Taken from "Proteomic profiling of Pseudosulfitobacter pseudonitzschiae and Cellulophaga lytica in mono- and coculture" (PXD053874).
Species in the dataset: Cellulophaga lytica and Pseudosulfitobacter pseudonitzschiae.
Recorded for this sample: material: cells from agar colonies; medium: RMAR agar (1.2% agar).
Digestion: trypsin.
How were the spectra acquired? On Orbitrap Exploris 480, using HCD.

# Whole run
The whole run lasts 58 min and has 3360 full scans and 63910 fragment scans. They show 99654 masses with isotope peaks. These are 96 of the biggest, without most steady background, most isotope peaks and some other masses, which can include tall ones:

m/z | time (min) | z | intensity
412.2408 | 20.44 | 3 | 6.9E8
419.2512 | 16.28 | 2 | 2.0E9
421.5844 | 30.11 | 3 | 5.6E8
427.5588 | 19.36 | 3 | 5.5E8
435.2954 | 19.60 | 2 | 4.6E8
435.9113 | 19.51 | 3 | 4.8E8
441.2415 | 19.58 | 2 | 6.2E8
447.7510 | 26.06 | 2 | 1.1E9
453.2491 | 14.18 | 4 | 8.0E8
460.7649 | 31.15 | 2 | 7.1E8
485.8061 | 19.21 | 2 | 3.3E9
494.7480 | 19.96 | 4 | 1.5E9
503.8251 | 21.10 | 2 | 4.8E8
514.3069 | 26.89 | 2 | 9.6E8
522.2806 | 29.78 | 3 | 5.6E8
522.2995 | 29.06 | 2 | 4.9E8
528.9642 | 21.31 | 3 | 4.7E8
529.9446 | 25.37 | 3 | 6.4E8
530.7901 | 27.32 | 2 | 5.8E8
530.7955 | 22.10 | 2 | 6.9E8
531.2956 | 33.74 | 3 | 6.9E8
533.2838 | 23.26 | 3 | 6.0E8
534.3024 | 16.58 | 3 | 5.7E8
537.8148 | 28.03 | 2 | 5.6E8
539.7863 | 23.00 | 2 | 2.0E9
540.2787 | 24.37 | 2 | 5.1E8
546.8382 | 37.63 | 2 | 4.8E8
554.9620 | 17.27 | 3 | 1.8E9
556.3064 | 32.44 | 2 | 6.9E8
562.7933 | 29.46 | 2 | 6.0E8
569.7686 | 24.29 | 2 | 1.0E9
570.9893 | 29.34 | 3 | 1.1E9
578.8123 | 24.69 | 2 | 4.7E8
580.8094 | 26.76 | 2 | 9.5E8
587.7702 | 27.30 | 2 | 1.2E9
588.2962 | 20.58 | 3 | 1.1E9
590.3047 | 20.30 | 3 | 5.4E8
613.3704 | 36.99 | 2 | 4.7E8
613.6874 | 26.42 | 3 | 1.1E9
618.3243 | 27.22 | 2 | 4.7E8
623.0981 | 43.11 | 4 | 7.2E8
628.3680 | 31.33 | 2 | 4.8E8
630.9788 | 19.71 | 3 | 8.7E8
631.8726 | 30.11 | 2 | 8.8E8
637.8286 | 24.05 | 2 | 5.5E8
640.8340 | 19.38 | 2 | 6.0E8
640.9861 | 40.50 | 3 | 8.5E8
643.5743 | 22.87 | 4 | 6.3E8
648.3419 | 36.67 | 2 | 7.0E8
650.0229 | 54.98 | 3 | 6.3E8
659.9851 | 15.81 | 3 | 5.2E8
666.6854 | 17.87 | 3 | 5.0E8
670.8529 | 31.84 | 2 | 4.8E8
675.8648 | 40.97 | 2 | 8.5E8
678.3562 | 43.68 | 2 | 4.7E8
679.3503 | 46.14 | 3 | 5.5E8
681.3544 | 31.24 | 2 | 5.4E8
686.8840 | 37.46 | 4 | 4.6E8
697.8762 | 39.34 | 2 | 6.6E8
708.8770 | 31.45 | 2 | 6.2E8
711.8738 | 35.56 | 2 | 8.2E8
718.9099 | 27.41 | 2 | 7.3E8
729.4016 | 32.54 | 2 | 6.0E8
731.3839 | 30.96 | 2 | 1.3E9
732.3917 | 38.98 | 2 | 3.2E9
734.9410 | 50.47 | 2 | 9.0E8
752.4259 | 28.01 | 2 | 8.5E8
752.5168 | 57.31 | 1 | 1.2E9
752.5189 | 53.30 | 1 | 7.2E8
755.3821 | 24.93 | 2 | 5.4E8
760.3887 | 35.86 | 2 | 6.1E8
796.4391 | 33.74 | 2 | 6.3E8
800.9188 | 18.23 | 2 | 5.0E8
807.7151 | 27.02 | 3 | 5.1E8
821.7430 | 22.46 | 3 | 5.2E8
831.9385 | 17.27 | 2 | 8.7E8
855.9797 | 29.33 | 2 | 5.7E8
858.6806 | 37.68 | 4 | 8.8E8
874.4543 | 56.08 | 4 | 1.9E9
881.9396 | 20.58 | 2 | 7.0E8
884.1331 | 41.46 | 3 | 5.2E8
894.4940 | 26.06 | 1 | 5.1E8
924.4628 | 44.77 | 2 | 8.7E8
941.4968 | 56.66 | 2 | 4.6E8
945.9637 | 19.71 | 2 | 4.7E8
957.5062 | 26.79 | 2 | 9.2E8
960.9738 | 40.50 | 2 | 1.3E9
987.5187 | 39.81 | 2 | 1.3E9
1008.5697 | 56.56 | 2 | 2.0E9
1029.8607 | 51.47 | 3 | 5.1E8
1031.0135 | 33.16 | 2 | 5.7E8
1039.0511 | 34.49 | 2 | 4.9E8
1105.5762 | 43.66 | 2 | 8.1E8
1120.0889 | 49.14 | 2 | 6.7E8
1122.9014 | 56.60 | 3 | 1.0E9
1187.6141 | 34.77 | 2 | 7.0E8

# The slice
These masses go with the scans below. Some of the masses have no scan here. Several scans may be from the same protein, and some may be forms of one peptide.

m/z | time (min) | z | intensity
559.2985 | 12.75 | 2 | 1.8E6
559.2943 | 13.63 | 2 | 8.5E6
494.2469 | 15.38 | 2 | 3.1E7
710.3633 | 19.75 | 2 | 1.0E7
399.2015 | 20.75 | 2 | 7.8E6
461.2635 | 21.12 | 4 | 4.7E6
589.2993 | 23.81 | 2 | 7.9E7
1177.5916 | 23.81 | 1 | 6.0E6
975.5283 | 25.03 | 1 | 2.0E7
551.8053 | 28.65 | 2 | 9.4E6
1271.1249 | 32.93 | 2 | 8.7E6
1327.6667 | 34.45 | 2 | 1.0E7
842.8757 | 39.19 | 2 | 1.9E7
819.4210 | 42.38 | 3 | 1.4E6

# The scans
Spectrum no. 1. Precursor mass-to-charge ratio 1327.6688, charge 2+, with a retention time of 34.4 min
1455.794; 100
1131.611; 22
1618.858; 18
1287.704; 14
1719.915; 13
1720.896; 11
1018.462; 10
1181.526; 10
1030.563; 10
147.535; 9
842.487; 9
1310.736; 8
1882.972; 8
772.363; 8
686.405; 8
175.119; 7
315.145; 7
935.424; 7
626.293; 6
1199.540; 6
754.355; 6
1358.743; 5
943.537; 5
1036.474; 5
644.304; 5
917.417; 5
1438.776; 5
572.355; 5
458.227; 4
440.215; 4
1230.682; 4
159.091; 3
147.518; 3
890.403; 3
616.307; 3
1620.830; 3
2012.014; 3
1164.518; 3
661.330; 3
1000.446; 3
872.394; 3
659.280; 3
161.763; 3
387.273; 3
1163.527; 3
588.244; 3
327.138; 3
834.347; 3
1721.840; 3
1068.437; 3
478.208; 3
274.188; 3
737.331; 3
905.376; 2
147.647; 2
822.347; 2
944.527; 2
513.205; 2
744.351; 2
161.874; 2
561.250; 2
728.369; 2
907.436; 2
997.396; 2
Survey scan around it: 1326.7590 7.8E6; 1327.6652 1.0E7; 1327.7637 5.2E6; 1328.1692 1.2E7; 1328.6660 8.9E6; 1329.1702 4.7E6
Annotated peaks: y1 at 175.119, y2 at 274.188, y3 at 387.273, y5 at 572.355, y8 at 842.487, y9 at 943.537, y10 at 1030.563, y11 at 1131.611, y12 at 1230.682, y13 at 1287.704, y14 at 1358.743, y15 at 1455.794, y16 at 1618.858, y17 at 1719.915, y18 at 1882.972, b5 at 458.227, b6 at 644.304, b7 at 772.363, b8 at 935.424, b9 at 1036.474, b10 at 1199.540, y15-NH3 at 1438.776, b5-H2O at 440.215, b6-H2O at 626.293, b7-H2O at 754.355, b8-H2O at 917.417, b9-H2O at 1018.462, b10-H2O at 1181.526, a6 at 616.307, a8 at 907.436, int WQ at 315.145, int WQY at 478.208, W immonium at 159.091
Possible peptides: {"LADGTWQYTYPAGVTSTGVNGQLVR": "99%"}
Source protein: Beta-agarase (Celly_2860, F0RBM7)

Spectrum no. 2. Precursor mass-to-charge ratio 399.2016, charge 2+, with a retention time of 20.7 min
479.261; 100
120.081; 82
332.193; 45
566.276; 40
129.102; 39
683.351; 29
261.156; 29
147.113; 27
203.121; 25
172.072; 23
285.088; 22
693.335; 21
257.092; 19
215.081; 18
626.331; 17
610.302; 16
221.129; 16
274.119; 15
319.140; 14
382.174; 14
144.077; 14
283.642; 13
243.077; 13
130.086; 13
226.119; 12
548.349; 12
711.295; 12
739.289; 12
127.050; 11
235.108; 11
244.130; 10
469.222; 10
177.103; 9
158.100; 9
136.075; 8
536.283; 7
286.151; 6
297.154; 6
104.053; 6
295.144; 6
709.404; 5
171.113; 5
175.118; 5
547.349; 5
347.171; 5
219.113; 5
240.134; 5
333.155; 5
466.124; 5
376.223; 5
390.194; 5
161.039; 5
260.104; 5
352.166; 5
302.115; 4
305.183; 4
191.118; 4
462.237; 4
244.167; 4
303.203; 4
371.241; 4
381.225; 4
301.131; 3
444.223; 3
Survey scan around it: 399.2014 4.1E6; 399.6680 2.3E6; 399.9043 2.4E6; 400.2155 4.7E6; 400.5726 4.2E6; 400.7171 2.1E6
Annotated peaks: y1 at 147.113, y2 at 261.156, y3 at 332.193, y4 at 479.261, y4++ at 240.134, y5 at 626.331, y6 at 683.351, b2 at 172.072, b3 at 319.140, y1-H2O at 129.102, y1-NH3 at 130.086, y2-NH3 at 244.130, y4-NH3 at 462.237, b3-H2O at 301.131, b3-NH3 at 302.115, a2 at 144.077, precursor-H2O++ at 390.194, int FA-CO at 191.118, int FA at 219.113, int FF at 295.144, int FAN at 333.155, int GFF at 352.166, F immonium at 120.081
Possible peptides: {"NGFFANK": "99%"}
Source protein: Beta-agarase (Celly_2860, F0RBM7)

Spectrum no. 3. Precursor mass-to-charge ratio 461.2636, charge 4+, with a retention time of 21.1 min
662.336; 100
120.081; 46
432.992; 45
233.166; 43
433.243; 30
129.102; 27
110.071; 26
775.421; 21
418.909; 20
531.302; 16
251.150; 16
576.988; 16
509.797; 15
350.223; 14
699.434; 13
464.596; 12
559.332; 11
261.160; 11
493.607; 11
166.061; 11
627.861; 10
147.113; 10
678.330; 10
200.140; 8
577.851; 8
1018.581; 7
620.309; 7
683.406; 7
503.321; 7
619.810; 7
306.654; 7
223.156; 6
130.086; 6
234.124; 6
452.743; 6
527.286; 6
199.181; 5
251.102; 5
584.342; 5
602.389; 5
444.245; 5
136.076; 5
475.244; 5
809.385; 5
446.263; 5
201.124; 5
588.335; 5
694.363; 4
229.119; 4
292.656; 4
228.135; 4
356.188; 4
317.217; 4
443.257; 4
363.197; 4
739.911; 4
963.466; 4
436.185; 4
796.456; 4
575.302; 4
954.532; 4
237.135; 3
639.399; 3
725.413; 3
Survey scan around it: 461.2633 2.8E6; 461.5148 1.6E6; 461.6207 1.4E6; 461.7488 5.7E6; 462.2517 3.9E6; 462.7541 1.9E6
Annotated peaks: y1 at 147.113, y8 at 1018.581, y8++ at 509.797, y9++ at 559.332, y10++ at 627.861, y10+++ at 418.909, y11+++ at 464.596, y12++ at 739.911, y12+++ at 493.607, y13++ at 796.456, y13+++ at 531.302, y14+++ at 576.988, y14++++ at 432.992, b2 at 251.150, b6++ at 363.197, y1-H2O at 129.102, y1-NH3 at 130.086, a2 at 223.156, int HLSH at 475.244, H immonium at 110.071, F immonium at 120.081, y14++++ M+1 at 433.243
Possible peptides: {"IHLSHHVFIRPPNFK": "99%"}
Source protein: Beta-agarase (Celly_2860, F0RBM7)

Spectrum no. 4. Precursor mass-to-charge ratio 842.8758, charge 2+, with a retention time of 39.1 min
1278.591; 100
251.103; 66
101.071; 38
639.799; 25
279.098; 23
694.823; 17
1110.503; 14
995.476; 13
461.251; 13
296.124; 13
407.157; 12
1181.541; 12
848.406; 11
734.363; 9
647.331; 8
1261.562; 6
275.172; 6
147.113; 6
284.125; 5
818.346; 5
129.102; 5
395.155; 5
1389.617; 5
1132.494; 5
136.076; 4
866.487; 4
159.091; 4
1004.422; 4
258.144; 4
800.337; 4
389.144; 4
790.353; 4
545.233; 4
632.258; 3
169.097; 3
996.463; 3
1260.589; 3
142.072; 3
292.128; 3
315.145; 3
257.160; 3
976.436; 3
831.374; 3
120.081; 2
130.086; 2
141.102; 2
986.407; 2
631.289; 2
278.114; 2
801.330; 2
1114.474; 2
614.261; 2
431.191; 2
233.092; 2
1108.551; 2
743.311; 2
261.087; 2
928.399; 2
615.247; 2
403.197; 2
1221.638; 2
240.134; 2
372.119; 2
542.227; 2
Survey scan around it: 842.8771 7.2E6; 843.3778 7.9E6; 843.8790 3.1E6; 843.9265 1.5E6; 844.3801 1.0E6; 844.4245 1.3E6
Annotated peaks: y1 at 147.113, y2 at 275.172, y3 at 461.251, y4 at 647.331, y5 at 734.363, y6 at 848.406, y7 at 995.476, y8 at 1110.503, y9 at 1181.541, y10 at 1278.591, y10++ at 639.799, b2 at 279.098, b3 at 407.157, y1-H2O at 129.102, y1-NH3 at 130.086, y2-H2O at 257.160, y2-NH3 at 258.144, y6-NH3 at 831.374, y10-H2O at 1260.589, y10-NH3 at 1261.562, y10-NH3++ at 631.289, y11-NH3 at 1389.617, y11-H2O++ at 694.823, b2-H2O at 261.087, b3-H2O at 389.144, a2 at 251.103, int PA-CO at 141.102, int PA at 169.097, int PAD at 284.125, int YQ at 292.128, int WQ at 315.145, int PADF at 431.191, int PADFN at 545.233, Q immonium at 101.071, F immonium at 120.081, Y immonium at 136.076, W immonium at 159.091
Possible peptides: {"DYQPADFNSWWQK": "99%"}
Source protein: Beta-agarase (Celly_2860, F0RBM7)

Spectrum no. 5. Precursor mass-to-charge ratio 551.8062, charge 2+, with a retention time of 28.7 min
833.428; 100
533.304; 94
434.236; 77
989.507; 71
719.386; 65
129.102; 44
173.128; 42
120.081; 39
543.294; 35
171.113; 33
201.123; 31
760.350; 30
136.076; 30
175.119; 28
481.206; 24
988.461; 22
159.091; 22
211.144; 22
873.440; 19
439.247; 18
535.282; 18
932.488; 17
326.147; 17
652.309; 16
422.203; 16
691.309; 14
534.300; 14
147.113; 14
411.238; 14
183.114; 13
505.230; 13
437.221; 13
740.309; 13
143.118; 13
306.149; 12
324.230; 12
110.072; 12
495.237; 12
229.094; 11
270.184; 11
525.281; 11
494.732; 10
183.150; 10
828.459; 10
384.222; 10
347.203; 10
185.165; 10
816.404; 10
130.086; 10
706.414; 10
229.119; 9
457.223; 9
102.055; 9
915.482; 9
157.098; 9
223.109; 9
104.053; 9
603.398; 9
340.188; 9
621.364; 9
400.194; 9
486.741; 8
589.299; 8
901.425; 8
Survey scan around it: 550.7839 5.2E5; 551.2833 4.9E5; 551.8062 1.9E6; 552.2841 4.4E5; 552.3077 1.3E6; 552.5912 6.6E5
Annotated peaks: y1 at 175.119, y3 at 347.203, y4 at 434.236, y5 at 533.304, y6 at 719.386, y7 at 833.428, y8 at 932.488, y9 at 989.507, b2 at 171.113, b3 at 270.184, b4 at 384.222, y7-NH3 at 816.404, y9-NH3++ at 486.741, a2 at 143.118, precursor-NH3++ at 543.294, int GV-CO at 129.102, int GV at 157.098, W immonium at 159.091
Possible peptides: {"IGVNWVSATR": "99%"}
Source protein: Beta-agarase (Celly_2860, F0RBM7)

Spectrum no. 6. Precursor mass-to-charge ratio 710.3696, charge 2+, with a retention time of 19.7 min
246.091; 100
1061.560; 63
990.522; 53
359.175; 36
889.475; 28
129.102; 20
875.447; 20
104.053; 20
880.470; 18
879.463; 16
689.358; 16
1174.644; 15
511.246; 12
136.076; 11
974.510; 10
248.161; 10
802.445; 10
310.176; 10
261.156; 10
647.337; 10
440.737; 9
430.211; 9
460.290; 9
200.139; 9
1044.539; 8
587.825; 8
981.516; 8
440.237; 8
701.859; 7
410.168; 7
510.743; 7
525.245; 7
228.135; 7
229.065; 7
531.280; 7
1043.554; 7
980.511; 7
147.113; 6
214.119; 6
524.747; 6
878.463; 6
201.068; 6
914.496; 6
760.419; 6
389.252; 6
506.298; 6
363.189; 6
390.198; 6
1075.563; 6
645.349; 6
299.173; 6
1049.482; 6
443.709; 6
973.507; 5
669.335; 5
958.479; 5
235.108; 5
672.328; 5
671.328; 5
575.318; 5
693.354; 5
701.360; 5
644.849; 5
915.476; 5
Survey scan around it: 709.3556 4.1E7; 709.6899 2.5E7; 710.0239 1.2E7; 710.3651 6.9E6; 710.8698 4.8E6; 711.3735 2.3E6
Annotated peaks: y1 at 147.113, y2 at 261.156, y3 at 389.252, y4 at 460.290, y5 at 575.318, y6 at 689.358, y7 at 802.445, y8 at 889.475, y9 at 990.522, y10 at 1061.560, y10++ at 531.280, y11 at 1174.644, y11++ at 587.825, y12++ at 644.849, b2 at 246.091, b3 at 359.175, b4 at 430.211, y1-H2O at 129.102, y6-NH3 at 672.328, y10-H2O at 1043.554, y10-NH3 at 1044.539, b2-NH3 at 229.065, precursor-H2O++ at 701.360, precursor-NH3++ at 701.859, int AK at 200.139, int NI at 228.135, int NIA at 299.173, M immonium at 104.053, y12++ M+1 at 645.349
Possible peptides: {"MNIATSLNDAKNK": "99%"}
Source protein: Beta-agarase (Celly_2860, F0RBM7)

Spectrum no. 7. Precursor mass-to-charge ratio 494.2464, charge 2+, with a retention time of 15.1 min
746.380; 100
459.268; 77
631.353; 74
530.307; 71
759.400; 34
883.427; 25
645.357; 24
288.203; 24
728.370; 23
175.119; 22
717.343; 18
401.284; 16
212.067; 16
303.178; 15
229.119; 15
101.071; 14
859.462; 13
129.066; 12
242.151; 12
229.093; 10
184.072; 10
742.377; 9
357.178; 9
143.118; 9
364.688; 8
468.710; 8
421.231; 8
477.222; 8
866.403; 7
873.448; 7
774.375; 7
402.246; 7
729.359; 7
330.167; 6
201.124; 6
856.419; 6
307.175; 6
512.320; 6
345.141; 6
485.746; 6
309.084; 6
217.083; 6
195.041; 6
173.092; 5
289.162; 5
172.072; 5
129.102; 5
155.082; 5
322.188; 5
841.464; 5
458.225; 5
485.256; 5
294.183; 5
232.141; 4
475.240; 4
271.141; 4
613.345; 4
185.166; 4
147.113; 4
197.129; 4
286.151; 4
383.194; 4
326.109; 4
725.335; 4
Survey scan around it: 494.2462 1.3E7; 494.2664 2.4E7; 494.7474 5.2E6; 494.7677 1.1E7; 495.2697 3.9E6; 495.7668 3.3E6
Annotated peaks: y1 at 175.119, y2 at 288.203, y3 at 401.284, y5 at 645.357, y6 at 759.400, y7 at 873.448, b2 at 229.093, y4-H2O at 512.320, y6-NH3 at 742.377, y7-NH3 at 856.419, b2-NH3 at 212.067, b3-NH3 at 326.109
Possible peptides: {"NNNDEILR": "90%"}
Source protein: DNA-directed RNA polymerase subunit beta' (rpoC, F0RA29)
Looks chimeric with: GALDTAGVAGR (2+, m/z 494.27): b2 at 129.066, y2 at 232.141, b3 at 242.151, y3 at 303.178, b4 at 357.178, y4 at 402.246, b5 at 458.225, y5 at 459.268, y6 at 530.307, y7 at 631.353, y8 at 746.380, y9 at 859.462

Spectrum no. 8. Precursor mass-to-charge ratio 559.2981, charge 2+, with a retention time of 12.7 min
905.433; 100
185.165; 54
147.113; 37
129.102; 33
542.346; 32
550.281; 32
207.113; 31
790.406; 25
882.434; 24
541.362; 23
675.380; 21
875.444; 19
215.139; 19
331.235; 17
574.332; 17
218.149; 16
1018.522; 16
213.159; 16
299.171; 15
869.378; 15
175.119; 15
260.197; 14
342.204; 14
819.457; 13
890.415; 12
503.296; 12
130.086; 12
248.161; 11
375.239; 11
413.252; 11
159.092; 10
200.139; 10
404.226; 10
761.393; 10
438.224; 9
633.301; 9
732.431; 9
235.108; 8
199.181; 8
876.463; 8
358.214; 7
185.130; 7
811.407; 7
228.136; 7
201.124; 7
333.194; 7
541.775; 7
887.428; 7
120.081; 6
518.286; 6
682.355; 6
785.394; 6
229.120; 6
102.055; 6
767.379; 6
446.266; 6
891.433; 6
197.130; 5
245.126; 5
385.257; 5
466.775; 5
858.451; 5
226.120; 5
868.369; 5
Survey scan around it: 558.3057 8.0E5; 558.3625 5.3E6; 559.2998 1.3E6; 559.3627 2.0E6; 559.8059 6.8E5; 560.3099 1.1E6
Annotated peaks: y1 at 175.119, y3 at 404.226, y4 at 503.296, y5 at 574.332, y6 at 675.380, y7 at 790.406, y8 at 905.433, y9 at 1018.522, b2 at 213.159, y8-H2O at 887.428, a2 at 185.165, int AVQ at 299.171
Possible peptides: {"VLDDTAVQTR": "99%"}
Source protein: Beta-agarase (Celly_2860, F0RBM7)

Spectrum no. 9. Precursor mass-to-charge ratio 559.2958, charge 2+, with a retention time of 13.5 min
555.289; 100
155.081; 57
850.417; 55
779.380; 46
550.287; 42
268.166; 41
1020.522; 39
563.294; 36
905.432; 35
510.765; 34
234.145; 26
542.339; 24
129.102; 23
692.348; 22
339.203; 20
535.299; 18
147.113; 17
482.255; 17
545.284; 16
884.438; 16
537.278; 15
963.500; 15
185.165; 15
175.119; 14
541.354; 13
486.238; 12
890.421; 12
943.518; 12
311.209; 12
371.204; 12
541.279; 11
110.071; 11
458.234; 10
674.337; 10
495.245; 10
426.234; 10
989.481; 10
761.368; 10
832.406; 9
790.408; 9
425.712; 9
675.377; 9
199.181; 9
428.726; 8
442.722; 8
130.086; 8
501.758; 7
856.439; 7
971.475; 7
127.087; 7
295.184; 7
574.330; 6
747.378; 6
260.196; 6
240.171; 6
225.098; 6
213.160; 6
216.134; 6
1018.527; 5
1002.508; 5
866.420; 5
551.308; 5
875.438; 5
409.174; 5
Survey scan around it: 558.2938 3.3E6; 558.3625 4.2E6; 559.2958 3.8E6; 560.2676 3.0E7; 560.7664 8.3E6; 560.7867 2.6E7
Same precursor as scan 8. Recurring here: that scan's b2, y1, y5, y6, y7, y8 and y9.
Annotated peaks: y1 at 175.119, y5 at 574.330, y6 at 675.377, y7 at 790.408, y8 at 905.432, y9 at 1018.527, b2 at 213.160, a2 at 185.165, precursor-H2O++ at 550.287
Possible peptides: {"VLDDTAVQTR": "90%"}
Source protein: Beta-agarase (Celly_2860, F0RBM7)

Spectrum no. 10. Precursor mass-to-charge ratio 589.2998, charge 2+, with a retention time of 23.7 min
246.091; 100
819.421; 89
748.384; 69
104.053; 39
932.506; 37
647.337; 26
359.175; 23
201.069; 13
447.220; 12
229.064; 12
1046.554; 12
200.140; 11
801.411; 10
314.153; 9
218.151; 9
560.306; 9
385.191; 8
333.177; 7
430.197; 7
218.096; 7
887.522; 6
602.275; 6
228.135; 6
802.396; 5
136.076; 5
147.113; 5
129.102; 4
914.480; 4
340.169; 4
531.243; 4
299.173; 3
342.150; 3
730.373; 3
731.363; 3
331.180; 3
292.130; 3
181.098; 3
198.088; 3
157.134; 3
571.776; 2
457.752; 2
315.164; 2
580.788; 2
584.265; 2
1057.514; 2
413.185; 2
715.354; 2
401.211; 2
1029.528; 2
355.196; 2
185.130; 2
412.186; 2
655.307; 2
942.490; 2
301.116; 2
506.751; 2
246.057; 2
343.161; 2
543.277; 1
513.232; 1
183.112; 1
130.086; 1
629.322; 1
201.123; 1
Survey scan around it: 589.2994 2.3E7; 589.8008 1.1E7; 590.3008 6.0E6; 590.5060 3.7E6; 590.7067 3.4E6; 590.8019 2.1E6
Against scan 6, this peptide measures about 242.14 Da lighter. The peaks in common include that scan's b2, b3 and y1. Moved by the same mass: scan 6's y4 to 218.151 (y2 here), y5 to 333.177 (y3 here), y6 to 447.220 (y4 here), y7 to 560.306 (y5 here), y8 to 647.337 (y6 here).
Annotated peaks: y1 at 147.113, y2 at 218.151, y3 at 333.177, y4 at 447.220, y5 at 560.306, y6 at 647.337, y7 at 748.384, y8 at 819.421, y9 at 932.506, y10 at 1046.554, b2 at 246.091, b3 at 359.175, y1-H2O at 129.102, y1-NH3 at 130.086, y2-H2O at 200.140, y2-NH3 at 201.123, y3-H2O at 315.164, y4-NH3 at 430.197, y5-NH3 at 543.277, y6-H2O at 629.322, y7-H2O at 730.373, y8-H2O at 801.411, y8-NH3 at 802.396, y8-H2O++ at 401.211, y9-H2O++ at 457.752, y10-NH3 at 1029.528, b2-NH3 at 229.064, b3-NH3 at 342.150, b4-NH3 at 413.185, a2 at 218.096, a3 at 331.180, precursor-NH3++ at 580.788, int IA-CO at 157.134, int IA at 185.130, int NI at 228.135, int NIA at 299.173, int NDA at 301.116, int LND at 343.161, M immonium at 104.053
Possible peptides: {"MNIATSLNDAK": "99%"}
Source protein: Beta-agarase (Celly_2860, F0RBM7)

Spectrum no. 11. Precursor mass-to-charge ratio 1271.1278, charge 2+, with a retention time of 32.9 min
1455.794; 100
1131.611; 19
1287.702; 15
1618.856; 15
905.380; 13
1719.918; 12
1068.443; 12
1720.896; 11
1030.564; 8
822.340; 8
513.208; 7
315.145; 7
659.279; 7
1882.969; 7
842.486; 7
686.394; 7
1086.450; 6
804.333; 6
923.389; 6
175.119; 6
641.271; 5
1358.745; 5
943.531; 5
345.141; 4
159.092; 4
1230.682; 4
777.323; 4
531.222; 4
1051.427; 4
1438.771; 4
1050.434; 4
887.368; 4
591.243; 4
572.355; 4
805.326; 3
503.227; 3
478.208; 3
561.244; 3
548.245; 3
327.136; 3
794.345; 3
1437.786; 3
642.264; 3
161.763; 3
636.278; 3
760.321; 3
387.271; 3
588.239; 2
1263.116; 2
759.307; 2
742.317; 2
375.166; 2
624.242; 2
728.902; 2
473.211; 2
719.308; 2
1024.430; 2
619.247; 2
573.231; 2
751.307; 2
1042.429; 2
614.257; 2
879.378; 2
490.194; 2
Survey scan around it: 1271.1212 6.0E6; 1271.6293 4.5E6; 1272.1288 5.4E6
Against scan 1, the neutral mass is about 113.08 Da lighter. The peaks in common include that scan's y11, y12, y13, y14, y15, y16, y17 and y18. Shifted by that mass: scan 1's b5 to 345.141 (b4 here), b6 to 531.222 (b5 here), b7 to 659.279 (b6 here), b8 to 822.340 (b7 here), b9 to 923.389 (b8 here).
Annotated peaks: y1 at 175.119, y3 at 387.271, y5 at 572.355, y6 at 686.394, y8 at 842.486, y9 at 943.531, y10 at 1030.564, y11 at 1131.611, y12 at 1230.682, y13 at 1287.702, y14 at 1358.745, y15 at 1455.794, y16 at 1618.856, y17 at 1719.918, y18 at 1882.969, b4 at 345.141, b5 at 531.222, b6 at 659.279, b7 at 822.340, b8 at 923.389, b9 at 1086.450, y15-H2O at 1437.786, y15-NH3 at 1438.771, b5-H2O at 513.208, b6-H2O at 641.271, b7-H2O at 804.333, b8-H2O at 905.380, b9-H2O at 1068.443, a5 at 503.227, a7 at 794.345, int WQ at 315.145, int WQY at 478.208, W immonium at 159.092
Possible peptides: {"ADGTWQYTYPAGVTSTGVNGQLVR": "99%"}
Source protein: Beta-agarase (Celly_2860, F0RBM7)

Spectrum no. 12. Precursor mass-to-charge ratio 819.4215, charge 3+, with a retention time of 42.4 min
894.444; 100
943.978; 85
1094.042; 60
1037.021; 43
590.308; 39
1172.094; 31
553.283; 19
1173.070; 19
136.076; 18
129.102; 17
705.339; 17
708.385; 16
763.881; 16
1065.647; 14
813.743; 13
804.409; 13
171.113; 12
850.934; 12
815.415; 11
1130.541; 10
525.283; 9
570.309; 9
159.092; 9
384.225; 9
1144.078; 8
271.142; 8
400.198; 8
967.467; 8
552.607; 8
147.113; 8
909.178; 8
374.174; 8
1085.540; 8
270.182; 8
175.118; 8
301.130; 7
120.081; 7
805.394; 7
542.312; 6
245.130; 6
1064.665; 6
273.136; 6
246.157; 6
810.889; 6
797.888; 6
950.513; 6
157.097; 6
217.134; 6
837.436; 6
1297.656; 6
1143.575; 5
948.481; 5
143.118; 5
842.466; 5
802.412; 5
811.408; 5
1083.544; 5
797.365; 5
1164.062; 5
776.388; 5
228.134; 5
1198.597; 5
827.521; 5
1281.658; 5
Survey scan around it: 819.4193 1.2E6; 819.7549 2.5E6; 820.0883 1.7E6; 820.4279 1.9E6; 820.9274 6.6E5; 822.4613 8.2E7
Against scan 5, this peptide measures about 1353.64 Da heavier. Shared peaks include that scan's b2, b3, b4 and y1.
Annotated peaks: y1 at 175.118, y5 at 590.308, y6 at 705.339, y7 at 804.409, y8 at 967.467, y9 at 1130.541, y13++ at 815.415, y14++ at 850.934, y15++ at 894.444, y16++ at 943.978, y17++ at 1037.021, y18++ at 1094.042, y19++ at 1143.575, y20++ at 1172.094, b2 at 171.113, b3 at 270.182, b4 at 384.225, b5 at 570.309, y18-NH3++ at 1085.540, b5-NH3 at 553.283, b19-NH3++ at 1083.544, a2 at 143.118, a5 at 542.312, precursor-NH3+++ at 813.743, int GV-CO at 129.102, int GV at 157.097, int GVN at 271.142, int NW-CO at 273.136, int NW at 301.130, int VNW at 400.198, Y immonium at 136.076, W immonium at 159.092, y19++ M+1 at 1144.078
Possible peptides: {"IGVNWVSATRLEYYVDGQMVR": "99%"}
Source protein: Beta-agarase (Celly_2860, F0RBM7)

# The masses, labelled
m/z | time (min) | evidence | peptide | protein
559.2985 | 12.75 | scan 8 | VLDDTAVQTR | Beta-agarase (F0RBM7)
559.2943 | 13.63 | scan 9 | VLDDTAVQTR | Beta-agarase (F0RBM7)
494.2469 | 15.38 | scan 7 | NNNDEILR | rpoC
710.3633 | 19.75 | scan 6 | MNIATSLNDAKNK | Beta-agarase (F0RBM7)
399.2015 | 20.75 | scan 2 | NGFFANK | Beta-agarase (F0RBM7)
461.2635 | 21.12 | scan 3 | IHLSHHVFIRPPNFK | Beta-agarase (F0RBM7)
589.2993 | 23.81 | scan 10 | MNIATSLNDAK | Beta-agarase (F0RBM7)
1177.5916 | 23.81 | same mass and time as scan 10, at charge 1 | MNIATSLNDAK | Beta-agarase (F0RBM7)
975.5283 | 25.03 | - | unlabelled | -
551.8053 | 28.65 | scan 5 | IGVNWVSATR | Beta-agarase (F0RBM7)
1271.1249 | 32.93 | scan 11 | ADGTWQYTYPAGVTSTGVNGQLVR | Beta-agarase (F0RBM7)
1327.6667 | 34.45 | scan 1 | LADGTWQYTYPAGVTSTGVNGQLVR | Beta-agarase (F0RBM7)
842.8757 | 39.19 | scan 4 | DYQPADFNSWWQK | Beta-agarase (F0RBM7)
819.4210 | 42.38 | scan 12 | IGVNWVSATRLEYYVDGQMVR | Beta-agarase (F0RBM7)

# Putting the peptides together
- Scans 1, 2, 3, 4, 5, 6, 8, 9, 10, 11 and 12: 10 peptides of Beta-agarase (Celly_2860, F0RBM7). These scans cover residues 190-224, 237-292 and 299-311 of its 475 residues.